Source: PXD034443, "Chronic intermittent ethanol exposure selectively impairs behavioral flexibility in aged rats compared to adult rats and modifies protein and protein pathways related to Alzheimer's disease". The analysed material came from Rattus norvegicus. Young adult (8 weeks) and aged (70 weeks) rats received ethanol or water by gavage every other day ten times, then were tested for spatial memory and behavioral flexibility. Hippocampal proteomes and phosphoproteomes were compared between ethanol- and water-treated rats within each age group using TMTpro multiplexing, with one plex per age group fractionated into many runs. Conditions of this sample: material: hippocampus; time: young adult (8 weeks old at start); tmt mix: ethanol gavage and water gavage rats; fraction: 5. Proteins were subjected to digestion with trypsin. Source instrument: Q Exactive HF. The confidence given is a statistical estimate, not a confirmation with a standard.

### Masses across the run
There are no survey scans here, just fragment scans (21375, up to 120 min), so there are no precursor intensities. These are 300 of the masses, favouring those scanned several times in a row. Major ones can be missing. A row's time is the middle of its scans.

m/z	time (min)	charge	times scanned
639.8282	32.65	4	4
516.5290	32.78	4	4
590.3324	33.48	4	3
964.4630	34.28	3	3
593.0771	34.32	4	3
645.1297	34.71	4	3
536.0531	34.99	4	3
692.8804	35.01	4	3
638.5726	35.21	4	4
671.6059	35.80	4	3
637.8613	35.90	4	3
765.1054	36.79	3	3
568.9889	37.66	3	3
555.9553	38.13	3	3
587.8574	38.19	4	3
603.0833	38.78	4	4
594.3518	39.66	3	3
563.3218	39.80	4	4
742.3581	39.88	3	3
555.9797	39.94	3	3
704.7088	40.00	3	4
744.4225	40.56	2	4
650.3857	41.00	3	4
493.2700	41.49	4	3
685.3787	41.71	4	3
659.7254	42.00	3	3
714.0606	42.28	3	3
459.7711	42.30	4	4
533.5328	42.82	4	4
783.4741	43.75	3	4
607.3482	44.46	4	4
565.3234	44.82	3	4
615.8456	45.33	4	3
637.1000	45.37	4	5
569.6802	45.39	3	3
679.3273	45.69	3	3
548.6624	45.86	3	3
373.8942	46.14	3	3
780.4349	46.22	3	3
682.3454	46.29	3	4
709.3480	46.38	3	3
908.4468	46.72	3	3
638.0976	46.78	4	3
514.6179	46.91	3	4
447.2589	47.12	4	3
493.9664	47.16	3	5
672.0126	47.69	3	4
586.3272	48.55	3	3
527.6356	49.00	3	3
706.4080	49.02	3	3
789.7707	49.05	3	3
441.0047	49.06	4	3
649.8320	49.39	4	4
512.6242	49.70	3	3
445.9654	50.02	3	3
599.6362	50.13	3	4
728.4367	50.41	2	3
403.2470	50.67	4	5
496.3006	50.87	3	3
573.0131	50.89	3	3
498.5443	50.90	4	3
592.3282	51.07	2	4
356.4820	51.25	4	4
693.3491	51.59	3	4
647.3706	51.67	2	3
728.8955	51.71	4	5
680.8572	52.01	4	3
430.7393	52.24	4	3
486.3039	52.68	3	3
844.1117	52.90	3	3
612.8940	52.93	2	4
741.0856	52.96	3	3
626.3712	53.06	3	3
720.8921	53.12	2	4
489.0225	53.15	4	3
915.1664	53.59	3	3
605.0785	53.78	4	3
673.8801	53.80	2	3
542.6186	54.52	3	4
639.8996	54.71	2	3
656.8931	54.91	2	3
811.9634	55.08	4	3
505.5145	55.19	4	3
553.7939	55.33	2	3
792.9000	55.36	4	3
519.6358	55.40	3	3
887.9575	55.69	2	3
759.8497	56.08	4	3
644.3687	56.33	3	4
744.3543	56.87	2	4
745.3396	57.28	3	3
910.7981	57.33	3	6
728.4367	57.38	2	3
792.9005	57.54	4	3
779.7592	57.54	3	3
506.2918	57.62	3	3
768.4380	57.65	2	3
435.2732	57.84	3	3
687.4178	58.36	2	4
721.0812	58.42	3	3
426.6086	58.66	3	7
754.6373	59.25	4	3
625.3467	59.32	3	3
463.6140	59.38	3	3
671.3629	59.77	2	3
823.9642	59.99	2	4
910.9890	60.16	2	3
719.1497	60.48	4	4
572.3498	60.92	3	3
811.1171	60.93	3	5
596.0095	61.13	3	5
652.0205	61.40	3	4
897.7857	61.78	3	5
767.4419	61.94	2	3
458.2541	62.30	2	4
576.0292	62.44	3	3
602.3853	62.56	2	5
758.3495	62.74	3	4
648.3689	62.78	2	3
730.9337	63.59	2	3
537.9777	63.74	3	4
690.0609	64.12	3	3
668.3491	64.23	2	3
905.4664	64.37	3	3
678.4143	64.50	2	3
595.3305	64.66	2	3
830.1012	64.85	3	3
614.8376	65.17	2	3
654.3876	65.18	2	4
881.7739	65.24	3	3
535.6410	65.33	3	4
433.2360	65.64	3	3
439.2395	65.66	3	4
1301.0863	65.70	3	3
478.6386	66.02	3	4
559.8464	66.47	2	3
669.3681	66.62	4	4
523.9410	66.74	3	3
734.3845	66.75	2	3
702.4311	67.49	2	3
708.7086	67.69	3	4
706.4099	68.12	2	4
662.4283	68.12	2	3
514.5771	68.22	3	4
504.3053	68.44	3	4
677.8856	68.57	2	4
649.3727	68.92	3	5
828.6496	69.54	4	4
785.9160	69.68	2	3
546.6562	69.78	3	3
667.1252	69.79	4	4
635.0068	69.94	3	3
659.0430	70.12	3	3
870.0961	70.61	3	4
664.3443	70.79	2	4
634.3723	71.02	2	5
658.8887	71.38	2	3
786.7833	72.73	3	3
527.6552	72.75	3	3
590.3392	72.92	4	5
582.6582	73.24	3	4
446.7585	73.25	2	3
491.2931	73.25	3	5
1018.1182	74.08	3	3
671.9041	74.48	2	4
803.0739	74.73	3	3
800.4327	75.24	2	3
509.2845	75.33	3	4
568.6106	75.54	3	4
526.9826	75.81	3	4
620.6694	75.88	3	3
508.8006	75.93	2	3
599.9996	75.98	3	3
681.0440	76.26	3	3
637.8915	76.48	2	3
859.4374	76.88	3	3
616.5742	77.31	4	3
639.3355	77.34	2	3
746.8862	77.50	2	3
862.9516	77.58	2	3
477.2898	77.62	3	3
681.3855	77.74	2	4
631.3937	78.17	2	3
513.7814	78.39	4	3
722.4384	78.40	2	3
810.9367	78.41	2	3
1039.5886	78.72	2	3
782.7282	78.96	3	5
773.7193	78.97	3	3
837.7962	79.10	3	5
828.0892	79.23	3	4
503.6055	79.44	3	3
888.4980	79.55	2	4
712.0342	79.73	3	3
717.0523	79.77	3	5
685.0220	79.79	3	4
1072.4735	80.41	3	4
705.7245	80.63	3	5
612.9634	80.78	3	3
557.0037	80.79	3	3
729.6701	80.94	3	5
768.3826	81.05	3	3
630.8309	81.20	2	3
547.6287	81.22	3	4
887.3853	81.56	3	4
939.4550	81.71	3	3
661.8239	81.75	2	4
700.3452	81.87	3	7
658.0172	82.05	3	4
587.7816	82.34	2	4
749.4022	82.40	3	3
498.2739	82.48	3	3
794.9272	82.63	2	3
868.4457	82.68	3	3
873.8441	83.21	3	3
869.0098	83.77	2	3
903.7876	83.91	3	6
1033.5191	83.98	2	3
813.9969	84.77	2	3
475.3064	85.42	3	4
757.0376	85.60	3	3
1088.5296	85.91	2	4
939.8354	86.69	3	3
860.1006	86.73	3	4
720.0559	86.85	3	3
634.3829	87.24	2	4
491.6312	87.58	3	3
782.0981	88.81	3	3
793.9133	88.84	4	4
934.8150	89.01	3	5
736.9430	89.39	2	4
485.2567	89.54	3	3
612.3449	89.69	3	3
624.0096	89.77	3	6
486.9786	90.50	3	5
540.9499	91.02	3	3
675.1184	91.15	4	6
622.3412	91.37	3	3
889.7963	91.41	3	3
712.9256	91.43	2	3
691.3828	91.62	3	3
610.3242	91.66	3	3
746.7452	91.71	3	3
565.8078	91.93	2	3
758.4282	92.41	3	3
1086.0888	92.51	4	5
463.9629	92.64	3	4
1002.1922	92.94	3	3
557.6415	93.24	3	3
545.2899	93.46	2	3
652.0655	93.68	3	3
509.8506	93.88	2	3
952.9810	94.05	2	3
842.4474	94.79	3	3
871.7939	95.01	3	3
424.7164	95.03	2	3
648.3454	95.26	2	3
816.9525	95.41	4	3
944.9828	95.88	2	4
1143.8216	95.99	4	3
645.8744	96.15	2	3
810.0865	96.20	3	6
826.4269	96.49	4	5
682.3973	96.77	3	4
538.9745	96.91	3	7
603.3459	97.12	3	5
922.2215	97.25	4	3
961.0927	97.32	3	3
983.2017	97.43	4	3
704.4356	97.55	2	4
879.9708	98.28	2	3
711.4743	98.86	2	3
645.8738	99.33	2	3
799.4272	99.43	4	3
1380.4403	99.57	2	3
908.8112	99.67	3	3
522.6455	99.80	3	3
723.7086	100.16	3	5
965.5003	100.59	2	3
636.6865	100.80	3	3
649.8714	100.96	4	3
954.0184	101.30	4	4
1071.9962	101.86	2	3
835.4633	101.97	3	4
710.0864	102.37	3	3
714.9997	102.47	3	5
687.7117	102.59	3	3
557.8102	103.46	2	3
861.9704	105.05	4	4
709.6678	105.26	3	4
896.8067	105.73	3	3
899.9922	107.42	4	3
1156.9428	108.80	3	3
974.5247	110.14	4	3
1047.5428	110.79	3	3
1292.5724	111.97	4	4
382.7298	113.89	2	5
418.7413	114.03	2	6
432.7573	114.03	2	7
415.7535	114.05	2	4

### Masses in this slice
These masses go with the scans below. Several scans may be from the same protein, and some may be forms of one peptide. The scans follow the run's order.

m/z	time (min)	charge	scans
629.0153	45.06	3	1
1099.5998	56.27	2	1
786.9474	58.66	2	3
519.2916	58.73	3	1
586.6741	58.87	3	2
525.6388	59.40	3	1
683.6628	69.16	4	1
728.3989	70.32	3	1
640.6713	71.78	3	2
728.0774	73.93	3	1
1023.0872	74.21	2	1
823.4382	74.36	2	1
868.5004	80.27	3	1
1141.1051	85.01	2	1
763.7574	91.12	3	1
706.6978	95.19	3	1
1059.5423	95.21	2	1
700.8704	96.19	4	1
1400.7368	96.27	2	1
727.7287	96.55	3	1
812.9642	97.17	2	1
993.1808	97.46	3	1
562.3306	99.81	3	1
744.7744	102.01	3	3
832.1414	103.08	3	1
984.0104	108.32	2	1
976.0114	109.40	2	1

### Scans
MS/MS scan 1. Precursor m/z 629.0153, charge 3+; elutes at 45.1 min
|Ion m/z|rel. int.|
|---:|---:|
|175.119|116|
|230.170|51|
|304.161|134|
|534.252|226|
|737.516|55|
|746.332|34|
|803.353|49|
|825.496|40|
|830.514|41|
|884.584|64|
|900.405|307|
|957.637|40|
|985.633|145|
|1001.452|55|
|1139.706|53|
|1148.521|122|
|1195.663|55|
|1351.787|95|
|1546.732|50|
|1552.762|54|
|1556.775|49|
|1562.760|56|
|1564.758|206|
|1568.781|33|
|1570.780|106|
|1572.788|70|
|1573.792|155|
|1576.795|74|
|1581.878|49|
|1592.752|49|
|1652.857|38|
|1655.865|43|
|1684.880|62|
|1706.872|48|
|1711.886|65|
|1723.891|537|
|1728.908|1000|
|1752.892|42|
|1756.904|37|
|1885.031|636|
Interpretation: (+304.21)-K(+304.21)FTPGPDTEER, probability 99%
Source protein: Thiamine-triphosphatase (Thtpa, Q8CGV7)
Assignments: y1 = 175.119 | y2 = 304.161 | y4 = 534.252 | y6 = 746.332 | y7 = 803.353 | y8 = 900.405 | y9 = 1001.452 | y10 = 1148.521 | b1 = 737.516 | b2 = 884.584 | b3 = 985.633 | b5 = 1139.706 | b7 = 1351.787 | b9 = 1581.878 | a3 = 957.637 | precursor = 1885.031

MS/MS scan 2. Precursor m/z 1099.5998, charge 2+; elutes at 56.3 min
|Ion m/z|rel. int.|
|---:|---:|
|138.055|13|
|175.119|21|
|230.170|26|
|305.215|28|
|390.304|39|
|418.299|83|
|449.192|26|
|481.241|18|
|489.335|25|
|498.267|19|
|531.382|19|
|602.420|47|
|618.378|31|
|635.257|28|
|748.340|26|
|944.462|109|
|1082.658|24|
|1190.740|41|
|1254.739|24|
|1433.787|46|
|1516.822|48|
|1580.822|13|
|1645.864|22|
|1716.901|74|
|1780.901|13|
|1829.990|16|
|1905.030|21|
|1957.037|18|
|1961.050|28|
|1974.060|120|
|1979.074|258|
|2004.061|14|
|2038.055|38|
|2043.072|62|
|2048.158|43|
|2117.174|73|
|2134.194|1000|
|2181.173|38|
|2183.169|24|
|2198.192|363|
Interpretation: (+304.21)-IAEM(+15.99)GK(+304.21)PVLGENC(+57.02)R, probability 99%
Source protein: Sodium/calcium exchanger 2 (Slc8a2, P48768)
Assignments: y1 = 175.119 | y3 = 449.192 | y5 = 635.257 | y6 = 748.340 | y8 = 944.462 | y10 = 1433.787 | y11 = 1580.822 | y13 = 1780.901 | b1 = 418.299 | b2 = 489.335 | b3 = 618.378 | b6 = 1254.739 | y11-CH4SO = 1516.822 | y12-CH4SO = 1645.864 | y13-CH4SO = 1716.901 | b6-CH4SO = 1190.740 | a1 = 390.304 | precursor = 2198.192 | cleaved tag = 305.215

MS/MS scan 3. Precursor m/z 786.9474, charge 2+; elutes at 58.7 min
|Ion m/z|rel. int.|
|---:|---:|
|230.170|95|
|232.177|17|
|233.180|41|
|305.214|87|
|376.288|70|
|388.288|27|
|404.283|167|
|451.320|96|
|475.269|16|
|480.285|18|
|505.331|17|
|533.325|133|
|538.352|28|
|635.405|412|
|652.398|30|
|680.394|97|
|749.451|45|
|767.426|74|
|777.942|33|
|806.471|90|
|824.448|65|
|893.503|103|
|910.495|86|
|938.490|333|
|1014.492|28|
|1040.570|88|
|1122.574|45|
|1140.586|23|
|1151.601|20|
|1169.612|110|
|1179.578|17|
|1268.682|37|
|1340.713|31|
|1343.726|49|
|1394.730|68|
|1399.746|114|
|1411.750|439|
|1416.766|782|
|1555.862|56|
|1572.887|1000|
Interpretation: (+304.21)-VEFSGNPSK(+304.21), probability 99%
Source protein: Sodium channel regulatory subunit beta-2 (Scn2b, P54900)
Assignments: y1 = 451.320 | y2 = 538.352 | y3 = 635.405 | y4 = 749.451 | y5 = 806.471 | y6 = 893.503 | y7 = 1040.570 | y8 = 1169.612 | b1 = 404.283 | b2 = 533.325 | b3 = 680.394 | b4 = 767.426 | b5 = 824.448 | b6 = 938.490 | b8 = 1122.574 | y8-H2O = 1151.601 | a1 = 376.288 | a2 = 505.331 | a3 = 652.398 | a6 = 910.495 | precursor-H2O^2+ = 777.942 | precursor = 1572.887 | cleaved tag = 305.214

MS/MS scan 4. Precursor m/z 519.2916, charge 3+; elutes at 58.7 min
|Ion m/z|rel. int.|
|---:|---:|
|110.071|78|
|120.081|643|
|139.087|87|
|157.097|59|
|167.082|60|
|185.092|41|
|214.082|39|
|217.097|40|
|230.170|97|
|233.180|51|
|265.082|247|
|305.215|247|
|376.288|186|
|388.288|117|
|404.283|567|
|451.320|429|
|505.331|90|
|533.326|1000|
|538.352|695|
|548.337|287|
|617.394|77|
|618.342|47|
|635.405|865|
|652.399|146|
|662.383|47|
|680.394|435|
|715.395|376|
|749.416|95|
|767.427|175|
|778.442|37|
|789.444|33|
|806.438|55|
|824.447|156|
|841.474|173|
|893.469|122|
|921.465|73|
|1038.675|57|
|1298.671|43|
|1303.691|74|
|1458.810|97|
Relative to scan 3, this peptide measures about 17.03 Da lighter. The peaks in common include scan 3's b1, b2, b3, b4, b5, y1, y2 and y3. Moved by the same mass: scan 3's b6 to 921.465, y5 to 789.444.
Interpretation: (+304.21)-VEFSGN(-17.03)PSK(+304.21), probability 90%
Source protein: Sodium channel regulatory subunit beta-2 (Scn2b, P54900)
Assignments: y1 = 451.320 | y2 = 538.352 | y3 = 635.405 | y5 = 789.444 | b1 = 404.283 | b2 = 533.326 | b3 = 680.394 | b4 = 767.427 | b5 = 824.447 | b6 = 921.465 | y3-H2O = 617.394 | y4-NH3 = 715.395 | b3-H2O = 662.383 | b4-H2O = 749.416 | b5-H2O = 806.438 | a1 = 376.288 | a2 = 505.331 | a3 = 652.399 | a6 = 893.469 | int PS-CO = 157.097 | int PS-H2O = 167.082 | int PS = 185.092 | imm F = 120.081 | cleaved tag = 305.215

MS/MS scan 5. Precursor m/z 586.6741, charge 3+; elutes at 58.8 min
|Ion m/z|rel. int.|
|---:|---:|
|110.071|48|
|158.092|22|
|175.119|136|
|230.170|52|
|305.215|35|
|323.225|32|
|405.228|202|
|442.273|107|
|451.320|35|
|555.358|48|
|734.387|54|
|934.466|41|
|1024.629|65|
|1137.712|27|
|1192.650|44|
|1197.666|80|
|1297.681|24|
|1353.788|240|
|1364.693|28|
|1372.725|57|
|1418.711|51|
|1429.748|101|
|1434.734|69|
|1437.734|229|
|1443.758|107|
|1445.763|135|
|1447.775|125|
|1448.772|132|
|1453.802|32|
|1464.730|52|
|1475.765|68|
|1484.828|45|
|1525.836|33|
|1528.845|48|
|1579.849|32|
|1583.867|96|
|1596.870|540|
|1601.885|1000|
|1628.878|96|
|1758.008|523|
Interpretation: (+304.21)-SK(+304.21)AEITDMVR, probability 99%
Source protein: Type II inositol 1,4,5-trisphosphate 5-phosphatase (Inpp5b, D4A2N2)
Assignments: y1 = 175.119 | y3 = 405.228 | y6 = 734.387 | y8 = 934.466 | b4 = 1024.629 | b5 = 1137.712 | b7 = 1353.788 | b8 = 1484.828 | y1-NH3 = 158.092 | precursor = 1758.008 | cleaved tag = 305.215

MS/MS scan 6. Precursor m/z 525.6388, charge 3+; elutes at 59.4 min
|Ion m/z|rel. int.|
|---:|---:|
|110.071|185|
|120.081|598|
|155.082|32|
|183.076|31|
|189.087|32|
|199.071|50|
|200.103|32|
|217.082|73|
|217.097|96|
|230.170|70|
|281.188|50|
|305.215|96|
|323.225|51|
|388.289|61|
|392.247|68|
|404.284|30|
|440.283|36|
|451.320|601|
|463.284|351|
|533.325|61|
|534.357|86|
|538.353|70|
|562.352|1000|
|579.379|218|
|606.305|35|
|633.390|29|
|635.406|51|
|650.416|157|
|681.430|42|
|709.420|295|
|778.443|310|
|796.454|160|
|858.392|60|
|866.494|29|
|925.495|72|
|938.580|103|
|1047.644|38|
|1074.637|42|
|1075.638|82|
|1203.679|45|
Interpretation: (+304.21)-SAVFSEAQK(+304.21), probability 99%
Source protein: Chromosome alignment-maintaining phosphoprotein 1 (Champ1, A6IWF8)
Assignments: y1 = 451.320 | y2 = 579.379 | y3 = 650.416 | y5 = 866.494 | b1 = 392.247 | b2 = 463.284 | b3 = 562.352 | b4 = 709.420 | b5 = 796.454 | b6 = 925.495 | y3-NH3 = 633.390 | b5-H2O = 778.443 | a3 = 534.357 | a4 = 681.430 | int SE-CO = 189.087 | int SE-H2O = 199.071 | int AQ = 200.103 | int SE = 217.082 | imm F = 120.081 | cleaved tag = 305.215

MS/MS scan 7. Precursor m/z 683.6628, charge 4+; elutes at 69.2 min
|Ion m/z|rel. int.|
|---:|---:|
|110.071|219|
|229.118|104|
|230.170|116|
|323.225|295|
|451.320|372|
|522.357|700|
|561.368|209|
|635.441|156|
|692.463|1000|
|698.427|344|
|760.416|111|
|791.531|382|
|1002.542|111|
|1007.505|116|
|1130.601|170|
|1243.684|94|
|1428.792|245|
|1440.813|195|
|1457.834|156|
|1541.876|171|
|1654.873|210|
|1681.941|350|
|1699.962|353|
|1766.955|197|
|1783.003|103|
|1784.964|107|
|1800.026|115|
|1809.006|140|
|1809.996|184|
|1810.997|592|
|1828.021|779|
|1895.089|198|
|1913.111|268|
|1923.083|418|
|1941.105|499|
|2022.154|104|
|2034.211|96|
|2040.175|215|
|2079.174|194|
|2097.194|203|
Interpretation: QK(+304.21)HPDK(+304.21)DLEQLVGIAK(+304.21), probability 99%
Source protein: Sodium/calcium exchanger 2 (Slc8a2, P48768)
Assignments: y1 = 451.320 | y2 = 522.357 | y3 = 635.441 | y4 = 692.463 | y5 = 791.531 | y13 = 2034.211 | b2 = 561.368 | b3 = 698.427 | b7 = 1457.834 | b9 = 1699.962 | b10 = 1828.021 | b11 = 1941.105 | b12 = 2040.175 | b13 = 2097.194 | b7-NH3 = 1440.813 | b9-H2O = 1681.941 | b10-H2O = 1809.996 | b10-NH3 = 1810.997 | b11-H2O = 1923.083 | b12-H2O = 2022.154 | b13-H2O = 2079.174 | a10 = 1800.026 | a11 = 1913.111 | int DL = 229.118 | int PDK(+304.21)D = 760.416 | int PDK(+304.21)DLE = 1002.542 | imm H = 110.071

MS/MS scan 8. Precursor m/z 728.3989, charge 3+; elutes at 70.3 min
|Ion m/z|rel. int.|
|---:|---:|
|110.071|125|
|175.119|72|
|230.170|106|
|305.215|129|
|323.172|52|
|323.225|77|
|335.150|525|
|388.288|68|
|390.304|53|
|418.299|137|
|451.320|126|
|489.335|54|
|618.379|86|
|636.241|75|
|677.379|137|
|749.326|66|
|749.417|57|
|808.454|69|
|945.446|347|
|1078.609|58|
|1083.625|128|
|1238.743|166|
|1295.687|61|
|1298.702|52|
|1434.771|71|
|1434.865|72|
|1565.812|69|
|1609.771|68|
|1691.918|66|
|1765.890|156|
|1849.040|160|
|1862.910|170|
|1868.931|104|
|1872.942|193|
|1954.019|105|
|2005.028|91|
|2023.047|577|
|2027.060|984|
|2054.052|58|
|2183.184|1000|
Against scan 2, this peptide measures about 15.01 Da lighter. The peaks in common include that scan's b1, b2, b3 and y1. Moved by the same mass: that scan's y11 to 1565.812, y13 to 1765.890.
Interpretation: (+304.21)-IAEMGK(+304.21)PVLGEN(+0.98)C(+57.02)R, probability 99%
Source protein: Sodium/calcium exchanger 2 (Slc8a2, P48768)
Assignments: y1 = 175.119 | y2 = 335.150 | y5 = 636.241 | y6 = 749.326 | y8 = 945.446 | y10 = 1434.771 | y11 = 1565.812 | y13 = 1765.890 | b1 = 418.299 | b2 = 489.335 | b3 = 618.379 | b4 = 749.417 | b6 = 1238.743 | b8 = 1434.865 | b12 = 1849.040 | a1 = 390.304 | precursor = 2183.184 | cleaved tag = 305.215

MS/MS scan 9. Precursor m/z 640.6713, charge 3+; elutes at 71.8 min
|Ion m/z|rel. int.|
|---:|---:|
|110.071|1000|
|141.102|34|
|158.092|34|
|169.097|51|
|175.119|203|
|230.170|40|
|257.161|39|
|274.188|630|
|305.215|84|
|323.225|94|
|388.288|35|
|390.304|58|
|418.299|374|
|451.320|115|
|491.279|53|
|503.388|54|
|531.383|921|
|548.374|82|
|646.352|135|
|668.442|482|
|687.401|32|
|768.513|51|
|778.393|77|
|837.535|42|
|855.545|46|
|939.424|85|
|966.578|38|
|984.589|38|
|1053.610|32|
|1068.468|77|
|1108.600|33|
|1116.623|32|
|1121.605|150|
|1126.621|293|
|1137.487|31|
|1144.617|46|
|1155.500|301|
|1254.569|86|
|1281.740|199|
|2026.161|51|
Interpretation: (+304.21)-LLHVSEC(+57.02)MGTVDVR, probability 90%
Source protein: Sodium/calcium exchanger 2 (Slc8a2, P48768)
Assignments: y1 = 175.119 | y2 = 274.188 | y6 = 646.352 | b1 = 418.299 | b2 = 531.383 | b3 = 668.442 | y1-NH3 = 158.092 | y2-NH3 = 257.161 | a1 = 390.304 | a2 = 503.388 | imm H = 110.071 | cleaved tag = 305.215

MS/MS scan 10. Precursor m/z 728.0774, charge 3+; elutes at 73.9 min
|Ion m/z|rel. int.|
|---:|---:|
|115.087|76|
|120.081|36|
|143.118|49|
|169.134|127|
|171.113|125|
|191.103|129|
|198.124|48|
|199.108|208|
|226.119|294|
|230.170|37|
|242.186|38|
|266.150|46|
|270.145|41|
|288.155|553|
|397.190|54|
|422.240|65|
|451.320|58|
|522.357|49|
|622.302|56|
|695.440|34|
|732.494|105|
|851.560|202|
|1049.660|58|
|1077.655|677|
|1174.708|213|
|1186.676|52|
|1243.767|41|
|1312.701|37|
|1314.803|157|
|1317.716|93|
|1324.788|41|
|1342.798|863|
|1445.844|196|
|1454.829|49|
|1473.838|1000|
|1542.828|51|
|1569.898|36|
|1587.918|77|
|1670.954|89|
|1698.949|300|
Interpretation: (+304.21)-GGK(+304.21)PEPPAMPQPVPTA, probability 99%
Source protein: Small ribosomal subunit protein uS3 (Rps3, P62909)
Assignments: y2 = 191.103 | y3 = 288.155 | b3 = 851.560 | b5 = 1077.655 | b6 = 1174.708 | b8 = 1342.798 | b9 = 1473.838 | b11 = 1698.949 | y3-H2O = 270.145 | b8-H2O = 1324.788 | a5 = 1049.660 | a8 = 1314.803 | a9 = 1445.844 | a11 = 1670.954 | int PT-CO = 171.113 | int PQ-CO = 198.124 | int PT = 199.108 | int PQ = 226.119 | int PPA = 266.150 | int PPAM = 397.190 | int PQPV = 422.240 | int PPAMPQ = 622.302

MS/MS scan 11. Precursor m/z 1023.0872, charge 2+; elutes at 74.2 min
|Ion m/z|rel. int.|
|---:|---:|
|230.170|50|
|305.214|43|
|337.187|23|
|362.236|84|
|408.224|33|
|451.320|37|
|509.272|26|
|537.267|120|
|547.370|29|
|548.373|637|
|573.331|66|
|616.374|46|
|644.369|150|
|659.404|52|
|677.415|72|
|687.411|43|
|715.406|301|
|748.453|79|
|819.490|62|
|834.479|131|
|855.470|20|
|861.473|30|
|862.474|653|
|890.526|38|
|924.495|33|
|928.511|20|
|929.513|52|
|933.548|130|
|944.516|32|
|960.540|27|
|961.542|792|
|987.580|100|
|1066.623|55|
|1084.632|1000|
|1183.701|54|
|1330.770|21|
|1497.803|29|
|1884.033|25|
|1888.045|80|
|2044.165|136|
Interpretation: (+304.21)-GPNAAFVPPAAAEPK(+304.21), probability 99%
Source protein: Proto-oncogene tyrosine-protein kinase Src (Src, Q9WUD9)
Assignments: y1 = 451.320 | y2 = 548.373 | y3 = 677.415 | y4 = 748.453 | y5 = 819.490 | y6 = 890.526 | y7 = 987.580 | y8 = 1084.632 | y9 = 1183.701 | y10 = 1330.770 | b1 = 362.236 | b3 = 573.331 | b4 = 644.369 | b5 = 715.406 | b6 = 862.474 | b7 = 961.542 | b13 = 1497.803 | y3-H2O = 659.404 | y8-H2O = 1066.623 | b7-NH3 = 944.516 | a4 = 616.374 | a5 = 687.411 | a6 = 834.479 | a7 = 933.548 | int PPAA = 337.187 | int PPAAA = 408.224 | int PPAAAE = 537.267 | cleaved tag = 305.214

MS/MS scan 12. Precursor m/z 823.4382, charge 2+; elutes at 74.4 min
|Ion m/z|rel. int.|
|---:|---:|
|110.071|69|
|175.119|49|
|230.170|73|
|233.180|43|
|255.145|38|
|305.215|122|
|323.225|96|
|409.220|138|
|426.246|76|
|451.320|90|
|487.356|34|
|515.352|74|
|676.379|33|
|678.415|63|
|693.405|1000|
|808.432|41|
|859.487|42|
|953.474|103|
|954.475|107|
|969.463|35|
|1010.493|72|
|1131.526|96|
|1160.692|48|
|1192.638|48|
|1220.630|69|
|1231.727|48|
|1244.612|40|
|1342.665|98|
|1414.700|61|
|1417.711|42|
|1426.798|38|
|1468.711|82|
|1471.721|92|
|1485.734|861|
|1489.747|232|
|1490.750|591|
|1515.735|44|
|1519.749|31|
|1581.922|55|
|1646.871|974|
Interpretation: (+304.21)-PLYC(+57.02)DGPLPGPR, probability 99%
Source protein: Apical junction component 1 homolog (Ajm1, D3ZTF0)
Assignments: y1 = 175.119 | y4 = 426.246 | y7 = 693.405 | y8 = 808.432 | y10 = 1131.526 | y11 = 1244.612 | b2 = 515.352 | b3 = 678.415 | b5 = 953.474 | b6 = 1010.493 | b8 = 1220.630 | y2-NH3 = 255.145 | y4-NH3 = 409.220 | y7-NH3 = 676.379 | a2 = 487.356 | a8 = 1192.638 | cleaved tag = 305.215 | b5 M+1 = 954.475

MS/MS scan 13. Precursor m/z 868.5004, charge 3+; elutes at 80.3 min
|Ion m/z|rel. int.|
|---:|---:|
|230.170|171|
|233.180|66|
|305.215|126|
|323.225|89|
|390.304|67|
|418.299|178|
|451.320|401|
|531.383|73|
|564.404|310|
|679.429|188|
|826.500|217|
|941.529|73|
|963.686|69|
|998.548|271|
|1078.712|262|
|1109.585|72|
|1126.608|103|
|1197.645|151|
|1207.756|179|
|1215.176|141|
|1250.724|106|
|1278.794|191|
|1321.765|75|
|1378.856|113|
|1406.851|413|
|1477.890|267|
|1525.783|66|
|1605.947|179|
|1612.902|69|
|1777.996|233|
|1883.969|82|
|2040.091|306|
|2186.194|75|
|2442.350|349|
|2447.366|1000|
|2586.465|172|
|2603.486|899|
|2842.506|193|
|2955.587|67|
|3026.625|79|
Interpretation: (+304.21)-ILK(+304.21)DEAQAQGDFDIK(+304.21), probability 99%
Source protein: Tudor domain-containing protein 7 (Tdrd7, Q9R1R4)
Assignments: y1 = 451.320 | y2 = 564.404 | y3 = 679.429 | y4 = 826.500 | y5 = 941.529 | y6 = 998.548 | y7 = 1126.608 | y8 = 1197.645 | y11 = 1525.783 | y14 = 2186.194 | b1 = 418.299 | b2 = 531.383 | b3 = 963.686 | b4 = 1078.712 | b5 = 1207.756 | b6 = 1278.794 | b7 = 1406.851 | b8 = 1477.890 | b9 = 1605.947 | b11 = 1777.996 | b13 = 2040.091 | y7-NH3 = 1109.585 | a1 = 390.304 | a7 = 1378.856 | precursor = 2603.486 | cleaved tag = 305.215

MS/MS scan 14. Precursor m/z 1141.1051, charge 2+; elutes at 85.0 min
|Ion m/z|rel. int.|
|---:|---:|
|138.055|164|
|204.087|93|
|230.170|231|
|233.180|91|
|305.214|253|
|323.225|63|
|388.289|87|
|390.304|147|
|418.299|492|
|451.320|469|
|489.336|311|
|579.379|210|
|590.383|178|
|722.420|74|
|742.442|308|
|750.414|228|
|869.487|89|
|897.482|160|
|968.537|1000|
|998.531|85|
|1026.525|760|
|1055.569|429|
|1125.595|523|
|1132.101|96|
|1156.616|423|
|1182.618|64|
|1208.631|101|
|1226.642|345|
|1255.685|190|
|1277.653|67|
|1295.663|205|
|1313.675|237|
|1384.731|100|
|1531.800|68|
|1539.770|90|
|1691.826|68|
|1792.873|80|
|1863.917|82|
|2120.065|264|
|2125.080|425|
Interpretation: (+304.21)-LATC(+57.02)FEVTSPEYQK(+304.21), probability 99%
Source protein: Alsin (Als2, P0C5Y8)
Assignments: y1 = 451.320 | y2 = 579.379 | y3 = 742.442 | y5 = 968.537 | y6 = 1055.569 | y7 = 1156.616 | y8 = 1255.685 | y9 = 1384.731 | y10 = 1531.800 | y11 = 1691.826 | y12 = 1792.873 | y13 = 1863.917 | b1 = 418.299 | b2 = 489.336 | b3 = 590.383 | b4 = 750.414 | b5 = 897.482 | b6 = 1026.525 | b7 = 1125.595 | b8 = 1226.642 | b9 = 1313.675 | b11 = 1539.770 | b8-H2O = 1208.631 | b9-H2O = 1295.663 | a1 = 390.304 | a4 = 722.420 | a5 = 869.487 | a6 = 998.531 | precursor-H2O^2+ = 1132.101 | cleaved tag = 305.214

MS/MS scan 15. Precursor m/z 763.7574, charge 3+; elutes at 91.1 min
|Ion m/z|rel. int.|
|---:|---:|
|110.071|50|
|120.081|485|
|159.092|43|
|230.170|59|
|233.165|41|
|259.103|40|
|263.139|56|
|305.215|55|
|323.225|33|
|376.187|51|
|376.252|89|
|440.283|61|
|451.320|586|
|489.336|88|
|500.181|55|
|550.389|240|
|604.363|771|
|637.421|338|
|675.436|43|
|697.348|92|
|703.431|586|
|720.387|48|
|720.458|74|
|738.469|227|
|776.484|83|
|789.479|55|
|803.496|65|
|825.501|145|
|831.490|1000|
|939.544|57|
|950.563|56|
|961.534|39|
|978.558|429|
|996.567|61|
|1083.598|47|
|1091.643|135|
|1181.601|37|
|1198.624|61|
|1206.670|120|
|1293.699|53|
Interpretation: (+304.21)-ALDVQFLDSGNSTSVK(+304.21), probability 99%
Source protein: Tudor domain-containing protein 7 (Tdrd7, Q9R1R4)
Assignments: y1 = 451.320 | y2 = 550.389 | y3 = 637.421 | y4 = 738.469 | y5 = 825.501 | y6 = 939.544 | y7 = 996.567 | y8 = 1083.598 | y9 = 1198.624 | b1 = 376.252 | b2 = 489.336 | b3 = 604.363 | b4 = 703.431 | b5 = 831.490 | b6 = 978.558 | b7 = 1091.643 | b8 = 1206.670 | b9 = 1293.699 | y4-H2O = 720.458 | y9-NH3 = 1181.601 | b6-NH3 = 961.534 | a4 = 675.436 | a5 = 803.496 | a6 = 950.563 | int SGN = 259.103 | int FLD = 376.187 | imm F = 120.081 | cleaved tag = 305.215

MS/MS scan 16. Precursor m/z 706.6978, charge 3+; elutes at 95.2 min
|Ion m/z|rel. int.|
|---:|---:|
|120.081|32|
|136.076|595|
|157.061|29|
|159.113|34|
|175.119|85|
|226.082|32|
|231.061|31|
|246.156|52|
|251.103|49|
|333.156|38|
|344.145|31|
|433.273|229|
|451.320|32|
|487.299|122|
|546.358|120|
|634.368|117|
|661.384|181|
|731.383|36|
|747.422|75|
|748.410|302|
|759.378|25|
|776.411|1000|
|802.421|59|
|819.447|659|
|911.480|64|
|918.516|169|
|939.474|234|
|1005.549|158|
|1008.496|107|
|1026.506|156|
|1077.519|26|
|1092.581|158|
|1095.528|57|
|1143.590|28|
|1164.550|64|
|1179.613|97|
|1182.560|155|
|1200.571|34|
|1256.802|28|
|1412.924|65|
Interpretation: (+304.21)-QLDDYSSSVANFLQAR, probability 99%
Source protein: Arachidonate--CoA ligase (Slc27a4, A6JTS4)
Assignments: y1 = 175.119 | y2 = 246.156 | y4 = 487.299 | y5 = 634.368 | y6 = 748.410 | y7 = 819.447 | y8 = 918.516 | y9 = 1005.549 | y10 = 1092.581 | y11 = 1179.613 | b1 = 433.273 | b2 = 546.358 | b3 = 661.384 | b4 = 776.411 | b5 = 939.474 | b6 = 1026.506 | b8 = 1200.571 | y6-NH3 = 731.383 | y7-NH3 = 802.421 | b4-NH3 = 759.378 | b6-H2O = 1008.496 | b7-H2O = 1095.528 | b8-H2O = 1182.560 | a5 = 911.480 | int DD = 231.061 | int YS = 251.103 | int ANF = 333.156 | int LDD = 344.145 | imm F = 120.081 | imm Y = 136.076

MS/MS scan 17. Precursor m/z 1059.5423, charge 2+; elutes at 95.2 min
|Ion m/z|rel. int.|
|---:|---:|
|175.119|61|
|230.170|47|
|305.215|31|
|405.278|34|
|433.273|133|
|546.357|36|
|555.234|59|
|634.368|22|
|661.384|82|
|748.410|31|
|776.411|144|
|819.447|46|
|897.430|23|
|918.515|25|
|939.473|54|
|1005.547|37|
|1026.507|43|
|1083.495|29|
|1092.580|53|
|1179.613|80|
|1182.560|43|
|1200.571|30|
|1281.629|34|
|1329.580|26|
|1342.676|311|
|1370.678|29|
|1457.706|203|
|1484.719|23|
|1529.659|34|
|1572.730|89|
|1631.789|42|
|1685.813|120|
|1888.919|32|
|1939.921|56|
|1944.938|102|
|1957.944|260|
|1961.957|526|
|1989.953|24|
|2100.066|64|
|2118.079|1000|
The same neutral mass as scan 16, in a different charge state and at about the same time. Recurring here: scan 16's y1, y5, y6, y7, y8, y9, y10 and y11.
Interpretation: (+304.21)-QLDDYSSSVANFLQAR, probability 99%
Source protein: Arachidonate--CoA ligase (Slc27a4, A6JTS4)
Assignments: y1 = 175.119 | y5 = 634.368 | y6 = 748.410 | y7 = 819.447 | y8 = 918.515 | y9 = 1005.547 | y10 = 1092.580 | y11 = 1179.613 | y12 = 1342.676 | y13 = 1457.706 | y14 = 1572.730 | y15 = 1685.813 | b1 = 433.273 | b2 = 546.357 | b3 = 661.384 | b4 = 776.411 | b5 = 939.473 | b6 = 1026.507 | b8 = 1200.571 | b10 = 1370.678 | b11 = 1484.719 | b12 = 1631.789 | b8-H2O = 1182.560 | b9-H2O = 1281.629 | a1 = 405.278 | precursor = 2118.079 | cleaved tag = 305.215

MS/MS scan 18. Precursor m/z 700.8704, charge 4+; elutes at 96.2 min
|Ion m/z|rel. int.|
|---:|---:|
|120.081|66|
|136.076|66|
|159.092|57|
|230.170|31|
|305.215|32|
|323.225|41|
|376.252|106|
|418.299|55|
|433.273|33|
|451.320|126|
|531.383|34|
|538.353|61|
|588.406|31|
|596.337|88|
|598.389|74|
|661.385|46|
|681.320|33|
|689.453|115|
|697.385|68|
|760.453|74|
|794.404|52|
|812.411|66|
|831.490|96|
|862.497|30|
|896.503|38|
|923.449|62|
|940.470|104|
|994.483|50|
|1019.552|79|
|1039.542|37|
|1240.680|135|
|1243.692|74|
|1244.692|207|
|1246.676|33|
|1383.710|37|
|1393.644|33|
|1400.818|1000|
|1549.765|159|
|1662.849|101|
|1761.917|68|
Interpretation: (+304.21)-LLGTPSQETWPGVSSNDEFK(+304.21), probability 90%
Source protein: Cyclin-dependent kinase 17 (Cdk17, O35831)
Assignments: y1 = 451.320 | y2 = 598.389 | y10 = 1383.710 | b1 = 418.299 | b2 = 531.383 | b3 = 588.406 | b4 = 689.453 | imm F = 120.081 | imm W = 159.092 | cleaved tag = 305.215
Probable second peptide in the scan: (+304.21)-ADIGVAMGIAGSDVSK(+304.21) [z=3] - y2 = 538.353 | b4 = 661.385 | b5 = 760.453 | b6 = 831.490 | y6 = 896.503 | b8 = 1019.552

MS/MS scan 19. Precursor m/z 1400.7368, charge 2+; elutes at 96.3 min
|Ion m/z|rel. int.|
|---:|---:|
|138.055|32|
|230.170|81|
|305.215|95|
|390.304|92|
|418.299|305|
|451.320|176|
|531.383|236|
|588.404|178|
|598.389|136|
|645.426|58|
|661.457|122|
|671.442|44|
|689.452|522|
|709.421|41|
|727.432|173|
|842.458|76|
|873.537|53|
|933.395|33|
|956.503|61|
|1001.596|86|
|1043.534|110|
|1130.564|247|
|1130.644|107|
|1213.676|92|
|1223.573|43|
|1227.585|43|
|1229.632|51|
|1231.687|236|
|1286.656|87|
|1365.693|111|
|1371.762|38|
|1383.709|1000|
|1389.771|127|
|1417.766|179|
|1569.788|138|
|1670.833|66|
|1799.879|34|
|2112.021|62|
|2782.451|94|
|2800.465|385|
Same neutral mass as scan 18, at another charge and at about the same time. Recurring here: scan 18's b1, b2, b3, b4, y1, y2 and y10.
Interpretation: (+304.21)-LLGTPSQETWPGVSSNDEFK(+304.21), probability 99%
Source protein: Cyclin-dependent kinase 17 (Cdk17, O35831)
Assignments: y1 = 451.320 | y2 = 598.389 | y3 = 727.432 | y4 = 842.458 | y5 = 956.503 | y6 = 1043.534 | y7 = 1130.564 | y8 = 1229.632 | y9 = 1286.656 | y10 = 1383.709 | y11 = 1569.788 | y12 = 1670.833 | y13 = 1799.879 | y16 = 2112.021 | b1 = 418.299 | b2 = 531.383 | b3 = 588.404 | b4 = 689.452 | b6 = 873.537 | b7 = 1001.596 | b8 = 1130.644 | b9 = 1231.687 | b10 = 1417.766 | y3-H2O = 709.421 | y10-H2O = 1365.693 | b4-H2O = 671.442 | b9-H2O = 1213.676 | a1 = 390.304 | a4 = 661.457 | a10 = 1389.771 | precursor = 2800.465 | cleaved tag = 305.215

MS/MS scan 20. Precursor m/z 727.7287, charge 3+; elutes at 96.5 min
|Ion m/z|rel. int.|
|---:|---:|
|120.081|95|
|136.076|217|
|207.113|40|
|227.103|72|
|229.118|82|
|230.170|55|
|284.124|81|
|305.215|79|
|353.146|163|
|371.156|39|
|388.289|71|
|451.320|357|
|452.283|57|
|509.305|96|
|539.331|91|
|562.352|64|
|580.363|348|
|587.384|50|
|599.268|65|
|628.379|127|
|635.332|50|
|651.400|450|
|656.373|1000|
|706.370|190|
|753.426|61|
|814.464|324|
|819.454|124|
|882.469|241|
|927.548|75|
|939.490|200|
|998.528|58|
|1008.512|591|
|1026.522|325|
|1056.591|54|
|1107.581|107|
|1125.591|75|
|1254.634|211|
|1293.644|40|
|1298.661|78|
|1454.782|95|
Interpretation: (+304.21)-FGFPEGSVELYAEK(+304.21), probability 99%
Source protein: Small ribosomal subunit protein uS3 (Rps3, P62909)
Assignments: y1 = 451.320 | y2 = 580.363 | y3 = 651.400 | y4 = 814.464 | y5 = 927.548 | y6 = 1056.591 | b1 = 452.283 | b2 = 509.305 | b3 = 656.373 | b4 = 753.426 | b5 = 882.469 | b6 = 939.490 | b7 = 1026.522 | b8 = 1125.591 | b9 = 1254.634 | y2-H2O = 562.352 | y10-NH3^2+ = 706.370 | b7-H2O = 1008.512 | b8-H2O = 1107.581 | a3 = 628.379 | a7 = 998.528 | int PE = 227.103 | int VE = 229.118 | int PEG = 284.124 | int PEGS = 371.156 | int PEGSVE = 599.268 | imm F = 120.081 | imm Y = 136.076 | cleaved tag = 305.215

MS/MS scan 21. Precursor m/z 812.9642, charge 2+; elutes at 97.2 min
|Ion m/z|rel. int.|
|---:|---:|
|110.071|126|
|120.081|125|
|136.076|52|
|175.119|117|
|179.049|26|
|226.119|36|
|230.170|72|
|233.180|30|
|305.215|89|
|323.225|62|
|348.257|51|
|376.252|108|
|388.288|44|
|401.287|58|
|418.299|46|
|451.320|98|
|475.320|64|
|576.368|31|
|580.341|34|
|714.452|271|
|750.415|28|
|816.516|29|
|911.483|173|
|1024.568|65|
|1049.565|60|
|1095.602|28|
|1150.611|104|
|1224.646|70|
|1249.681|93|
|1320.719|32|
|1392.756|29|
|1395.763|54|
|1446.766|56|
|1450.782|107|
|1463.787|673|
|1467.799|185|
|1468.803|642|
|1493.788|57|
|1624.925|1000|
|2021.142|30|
Interpretation: (+304.21)-QPESRQGHIIR, probability 60%
Source protein: Polycystin family receptor for egg jelly (Pkdrej, D3ZCW6), if the peptide is right
Assignments: y1 = 175.119 | y3 = 401.287 | y9 = 1095.602 | b8 = 1224.646 | precursor = 1624.925 | imm H = 110.071 | cleaved tag = 305.215

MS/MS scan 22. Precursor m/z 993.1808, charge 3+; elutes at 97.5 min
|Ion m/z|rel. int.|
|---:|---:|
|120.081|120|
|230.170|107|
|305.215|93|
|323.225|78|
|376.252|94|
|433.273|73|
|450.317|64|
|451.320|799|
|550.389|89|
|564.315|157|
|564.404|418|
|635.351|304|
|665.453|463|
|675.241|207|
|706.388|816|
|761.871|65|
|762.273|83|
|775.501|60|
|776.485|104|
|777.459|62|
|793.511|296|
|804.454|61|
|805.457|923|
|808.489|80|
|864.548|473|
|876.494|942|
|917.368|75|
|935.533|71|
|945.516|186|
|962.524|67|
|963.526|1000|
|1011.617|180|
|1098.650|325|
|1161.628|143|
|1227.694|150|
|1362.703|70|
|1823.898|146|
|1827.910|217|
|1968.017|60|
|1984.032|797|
Interpretation: (+304.21)-AGMAAVASPTSNC(+57.02)DLESFAQTLK(+304.21), probability 99%
Source protein: Arachidonate--CoA ligase (Slc27a4, A6JTS4)
Assignments: y1 = 451.320 | y2 = 564.404 | y3 = 665.453 | y4 = 793.511 | y5 = 864.548 | y6 = 1011.617 | y7 = 1098.650 | y8 = 1227.694 | b1 = 376.252 | b2 = 433.273 | b3 = 564.315 | b4 = 635.351 | b5 = 706.388 | b6 = 805.457 | b7 = 876.494 | b8 = 963.526 | b10 = 1161.628 | b12 = 1362.703 | y4-H2O = 775.501 | y4-NH3 = 776.485 | b8-H2O = 945.516 | a6 = 777.459 | a8 = 935.533 | int PTSNC(+57.02)D = 675.241 | imm F = 120.081 | cleaved tag = 305.215

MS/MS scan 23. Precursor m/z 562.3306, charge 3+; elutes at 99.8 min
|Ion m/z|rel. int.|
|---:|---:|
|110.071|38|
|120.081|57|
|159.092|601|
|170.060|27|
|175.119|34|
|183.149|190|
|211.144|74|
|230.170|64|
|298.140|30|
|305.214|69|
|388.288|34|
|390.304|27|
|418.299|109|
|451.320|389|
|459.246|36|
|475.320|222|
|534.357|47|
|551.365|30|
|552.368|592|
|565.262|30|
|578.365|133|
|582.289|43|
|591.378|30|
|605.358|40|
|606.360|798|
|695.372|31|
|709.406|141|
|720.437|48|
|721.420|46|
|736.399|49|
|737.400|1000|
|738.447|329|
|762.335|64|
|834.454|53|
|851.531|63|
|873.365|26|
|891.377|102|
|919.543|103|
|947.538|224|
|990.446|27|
Interpretation: (+304.21)-LGMMPLWTK(+304.21), probability 99%
Source protein: Large ribosomal subunit protein uL3m (Mrpl3, P18665)
Assignments: y1 = 451.320 | y2 = 552.368 | y3 = 738.447 | y4 = 851.531 | b1 = 418.299 | b2 = 475.320 | b3 = 606.360 | b4 = 737.400 | b5 = 834.454 | b6 = 947.538 | y2-H2O = 534.357 | y3-H2O = 720.437 | y3-NH3 = 721.420 | a1 = 390.304 | a3 = 578.365 | a4 = 709.406 | a6 = 919.543 | int PL-CO = 183.149 | int PL = 211.144 | imm W = 159.092 | cleaved tag = 305.214

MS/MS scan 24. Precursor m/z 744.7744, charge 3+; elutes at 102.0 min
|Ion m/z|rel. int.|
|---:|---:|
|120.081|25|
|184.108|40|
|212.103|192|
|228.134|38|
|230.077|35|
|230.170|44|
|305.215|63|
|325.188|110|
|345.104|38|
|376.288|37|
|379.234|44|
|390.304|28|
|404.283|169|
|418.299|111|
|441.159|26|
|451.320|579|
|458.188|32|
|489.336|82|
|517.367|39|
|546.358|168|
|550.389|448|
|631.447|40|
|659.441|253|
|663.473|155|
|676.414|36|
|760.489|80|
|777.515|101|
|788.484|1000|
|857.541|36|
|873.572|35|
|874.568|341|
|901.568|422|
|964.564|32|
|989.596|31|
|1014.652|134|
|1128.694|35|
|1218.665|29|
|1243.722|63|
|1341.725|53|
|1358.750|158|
Interpretation: (+304.21)-LAGLEILNDDPNLVK(+304.21), probability 99%
Source protein: Tudor domain-containing protein 7 (Tdrd7, Q9R1R4)
Assignments: y1 = 451.320 | y2 = 550.389 | y3 = 663.473 | y4 = 777.515 | y5 = 874.568 | y6 = 989.596 | y8 = 1218.665 | b1 = 418.299 | b2 = 489.336 | b3 = 546.358 | b4 = 659.441 | b5 = 788.484 | b6 = 901.568 | b7 = 1014.652 | b8 = 1128.694 | b9 = 1243.722 | b10 = 1358.750 | y4-NH3 = 760.489 | y5-NH3 = 857.541 | b10-NH3 = 1341.725 | a1 = 390.304 | a4 = 631.447 | a6 = 873.572 | int PN-CO = 184.108 | int PN = 212.103 | int LN = 228.134 | int ND = 230.077 | int PNL = 325.188 | int NDD = 345.104 | int LNDD = 458.188 | cleaved tag = 305.215

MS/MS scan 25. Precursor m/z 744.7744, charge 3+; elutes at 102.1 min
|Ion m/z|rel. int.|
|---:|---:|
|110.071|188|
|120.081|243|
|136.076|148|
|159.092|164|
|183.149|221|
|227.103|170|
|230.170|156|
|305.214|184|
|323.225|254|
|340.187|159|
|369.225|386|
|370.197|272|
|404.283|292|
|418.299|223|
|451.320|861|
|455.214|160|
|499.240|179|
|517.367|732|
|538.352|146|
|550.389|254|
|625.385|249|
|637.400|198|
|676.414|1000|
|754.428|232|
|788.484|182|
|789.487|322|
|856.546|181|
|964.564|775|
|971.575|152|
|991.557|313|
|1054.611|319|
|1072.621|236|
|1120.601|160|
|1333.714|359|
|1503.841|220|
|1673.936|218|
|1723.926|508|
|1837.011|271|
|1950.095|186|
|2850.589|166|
Same precursor as scan 24 and at about the same time. Recurring here: that scan's b1, b5, y1 and y2.
Interpretation: (+304.21)-LAGLEILNDDPNLVK(+304.21), probability 90%
Source protein: Tudor domain-containing protein 7 (Tdrd7, Q9R1R4)
Assignments: y1 = 451.320 | y2 = 550.389 | b1 = 418.299 | b5 = 788.484 | y6-H2O = 971.575 | cleaved tag = 305.214

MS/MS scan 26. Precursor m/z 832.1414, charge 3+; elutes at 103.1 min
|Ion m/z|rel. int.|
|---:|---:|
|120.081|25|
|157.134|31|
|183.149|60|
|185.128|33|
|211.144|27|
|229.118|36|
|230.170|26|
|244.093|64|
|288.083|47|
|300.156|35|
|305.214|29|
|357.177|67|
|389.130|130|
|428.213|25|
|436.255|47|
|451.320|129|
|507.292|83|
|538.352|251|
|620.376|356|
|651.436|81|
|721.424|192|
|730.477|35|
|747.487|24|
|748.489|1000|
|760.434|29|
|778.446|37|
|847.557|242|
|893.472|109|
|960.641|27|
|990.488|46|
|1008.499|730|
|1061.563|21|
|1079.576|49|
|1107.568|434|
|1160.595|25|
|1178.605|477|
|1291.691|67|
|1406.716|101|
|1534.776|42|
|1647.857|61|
Interpretation: (+304.21)-MAITGDDVALDQIVPLSK(+304.21), probability 99%
Source protein: Type II inositol 1,4,5-trisphosphate 5-phosphatase (Inpp5b, D4A2N2)
Assignments: y1 = 451.320 | y2 = 538.352 | y3 = 651.436 | y4 = 748.489 | y5 = 847.557 | y6 = 960.641 | b1 = 436.255 | b2 = 507.292 | b3 = 620.376 | b4 = 721.424 | b5 = 778.446 | b6 = 893.472 | b7 = 1008.499 | b8 = 1107.568 | b9 = 1178.605 | b10 = 1291.691 | b11 = 1406.716 | b12 = 1534.776 | b13 = 1647.857 | y4-H2O = 730.477 | b5-H2O = 760.434 | b7-H2O = 990.488 | b9-H2O = 1160.595 | a8 = 1079.576 | int AI-CO = 157.134 | int PL-CO = 183.149 | int AI = 185.128 | int PL = 211.144 | int LD = 229.118 | int DQ = 244.093 | int GDD = 288.083 | int ALD = 300.156 | int LDQ = 357.177 | int TGDD = 389.130 | int ALDQ = 428.213 | cleaved tag = 305.214

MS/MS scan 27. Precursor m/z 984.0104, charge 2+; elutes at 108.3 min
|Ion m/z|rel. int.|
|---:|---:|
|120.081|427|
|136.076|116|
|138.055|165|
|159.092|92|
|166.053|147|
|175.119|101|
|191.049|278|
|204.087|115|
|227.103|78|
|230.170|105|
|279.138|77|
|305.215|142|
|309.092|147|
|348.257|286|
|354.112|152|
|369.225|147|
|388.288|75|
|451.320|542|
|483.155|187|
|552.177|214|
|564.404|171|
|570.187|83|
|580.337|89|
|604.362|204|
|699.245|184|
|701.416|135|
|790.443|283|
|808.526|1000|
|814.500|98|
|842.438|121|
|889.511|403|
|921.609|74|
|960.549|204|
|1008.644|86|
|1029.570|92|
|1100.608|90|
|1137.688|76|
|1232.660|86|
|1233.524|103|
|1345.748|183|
Interpretation: (+304.21)-ALDWVASANLLDDIM(+15.99), probability 99%
Source protein: Apical junction component 1 homolog (Ajm1, D3ZTF0)
Assignments: y1 = 166.053 | y2 = 279.138 | b3 = 604.362 | b4 = 790.443 | b5 = 889.511 | b6 = 960.549 | b9 = 1232.660 | b10 = 1345.748 | b7-H2O = 1029.570 | b8-H2O = 1100.608 | a1 = 348.257 | imm W = 159.092 | cleaved tag = 305.215

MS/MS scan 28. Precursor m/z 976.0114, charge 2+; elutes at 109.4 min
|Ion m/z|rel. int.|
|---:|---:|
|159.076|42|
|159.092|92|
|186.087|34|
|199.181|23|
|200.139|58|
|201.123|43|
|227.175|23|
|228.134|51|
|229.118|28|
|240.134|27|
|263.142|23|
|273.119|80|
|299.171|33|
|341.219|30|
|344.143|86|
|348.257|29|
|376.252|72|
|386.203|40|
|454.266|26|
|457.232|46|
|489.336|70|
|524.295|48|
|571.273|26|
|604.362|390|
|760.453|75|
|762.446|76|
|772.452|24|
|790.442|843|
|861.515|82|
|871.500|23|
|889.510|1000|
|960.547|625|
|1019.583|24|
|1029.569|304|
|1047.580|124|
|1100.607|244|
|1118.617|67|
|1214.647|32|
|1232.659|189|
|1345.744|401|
Compared with scan 27, this peptide measures about 16.00 Da lighter. Recurring here: that scan's b3, b4, b5, b6, b9 and b10. Moved by the same mass: that scan's y2 to 263.142.
Interpretation: (+304.21)-ALDWVASANLLDDIM, probability 99%
Source protein: Apical junction component 1 homolog (Ajm1, D3ZTF0)
Assignments: y2 = 263.142 | b1 = 376.252 | b2 = 489.336 | b3 = 604.362 | b4 = 790.442 | b5 = 889.510 | b6 = 960.547 | b7 = 1047.580 | b8 = 1118.617 | b9 = 1232.659 | b10 = 1345.744 | b5-H2O = 871.500 | b7-H2O = 1029.569 | b8-H2O = 1100.607 | b9-H2O = 1214.647 | a1 = 348.257 | a4 = 762.446 | a5 = 861.515 | a7 = 1019.583 | int AS = 159.076 | int AN = 186.087 | int LL-CO = 199.181 | int NL-CO = 200.139 | int LD-CO = 201.123 | int LL = 227.175 | int NL = 228.134 | int LD = 229.118 | int SAN = 273.119 | int ANL = 299.171 | int NLL = 341.219 | int LDD = 344.143 | int SANL = 386.203 | int LLDD = 457.232 | imm W = 159.092

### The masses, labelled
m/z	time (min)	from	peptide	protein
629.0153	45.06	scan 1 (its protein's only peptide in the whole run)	(+304.21)-K(+304.21)FTPGPDTEER	Thtpa (rests on one peptide)
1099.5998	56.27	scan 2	(+304.21)-IAEM(+15.99)GK(+304.21)PVLGENC(+57.02)R	Slc8a2
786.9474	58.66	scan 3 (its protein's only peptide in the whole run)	(+304.21)-VEFSGNPSK(+304.21)	Scn2b (rests on one peptide)
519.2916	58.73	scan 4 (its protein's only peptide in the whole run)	(+304.21)-VEFSGN(-17.03)PSK(+304.21)	Scn2b (rests on one peptide)
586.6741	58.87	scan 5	(+304.21)-SK(+304.21)AEITDMVR	Inpp5b
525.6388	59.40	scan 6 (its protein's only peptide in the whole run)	(+304.21)-SAVFSEAQK(+304.21)	Champ1 (rests on one peptide)
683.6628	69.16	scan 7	QK(+304.21)HPDK(+304.21)DLEQLVGIAK(+304.21)	Slc8a2
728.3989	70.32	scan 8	(+304.21)-IAEMGK(+304.21)PVLGEN(+0.98)C(+57.02)R	Slc8a2
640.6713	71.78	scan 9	(+304.21)-LLHVSEC(+57.02)MGTVDVR	Slc8a2
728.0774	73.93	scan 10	(+304.21)-GGK(+304.21)PEPPAMPQPVPTA	Rps3
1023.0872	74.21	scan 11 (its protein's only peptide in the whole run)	(+304.21)-GPNAAFVPPAAAEPK(+304.21)	Src (rests on one peptide)
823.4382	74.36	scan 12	(+304.21)-PLYC(+57.02)DGPLPGPR	Ajm1
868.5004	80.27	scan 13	(+304.21)-ILK(+304.21)DEAQAQGDFDIK(+304.21)	Tdrd7
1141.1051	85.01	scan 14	(+304.21)-LATC(+57.02)FEVTSPEYQK(+304.21)	Als2
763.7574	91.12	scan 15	(+304.21)-ALDVQFLDSGNSTSVK(+304.21)	Tdrd7
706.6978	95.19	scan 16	(+304.21)-QLDDYSSSVANFLQAR	Slc27a4
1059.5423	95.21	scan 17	(+304.21)-QLDDYSSSVANFLQAR	Slc27a4
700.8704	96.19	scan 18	(+304.21)-LLGTPSQETWPGVSSNDEFK(+304.21)	Cdk17
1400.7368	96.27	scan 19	(+304.21)-LLGTPSQETWPGVSSNDEFK(+304.21)	Cdk17
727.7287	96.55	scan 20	(+304.21)-FGFPEGSVELYAEK(+304.21)	Rps3
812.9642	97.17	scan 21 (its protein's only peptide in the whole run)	(+304.21)-QPESRQGHIIR (uncertain)	Pkdrej, if the peptide is right (rests on one peptide)
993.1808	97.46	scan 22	(+304.21)-AGMAAVASPTSNC(+57.02)DLESFAQTLK(+304.21)	Slc27a4
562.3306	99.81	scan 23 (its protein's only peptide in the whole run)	(+304.21)-LGMMPLWTK(+304.21)	Mrpl3 (rests on one peptide)
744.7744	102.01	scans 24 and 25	(+304.21)-LAGLEILNDDPNLVK(+304.21)	Tdrd7
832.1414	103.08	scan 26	(+304.21)-MAITGDDVALDQIVPLSK(+304.21)	Inpp5b
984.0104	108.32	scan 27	(+304.21)-ALDWVASANLLDDIM(+15.99)	Ajm1
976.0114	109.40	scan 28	(+304.21)-ALDWVASANLLDDIM	Ajm1

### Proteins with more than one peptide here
- Scans 2, 7, 8 and 9: 3 peptides of Sodium/calcium exchanger 2 (Slc8a2, P48768). These scans cover residues 324-339, 531-544 and 645-658 of its 921 residues.
- Scans 5 and 26: 2 peptides of Type II inositol 1,4,5-trisphosphate 5-phosphatase (Inpp5b, D4A2N2). These scans cover residues 60-77 and 297-306 of its 996 residues.
- Scans 10 and 20: 2 peptides of Small ribosomal subunit protein uS3 (Rps3, P62909). These scans cover residues 77-90 and 228-243 of its 243 residues.
- Scans 12, 27 and 28: 2 peptides of Apical junction component 1 homolog (Ajm1, D3ZTF0). These scans cover residues 251-262 and 960-974 of its 974 residues.
- Scans 13, 15, 24 and 25: 3 peptides of Tudor domain-containing protein 7 (Tdrd7, Q9R1R4). These scans cover residues 428-442, 594-608 and 746-761 of its 1113 residues.
- Scans 16, 17 and 22: 2 peptides of Arachidonate--CoA ligase (Slc27a4, A6JTS4). These scans cover residues 106-121 and 548-570 of its 643 residues.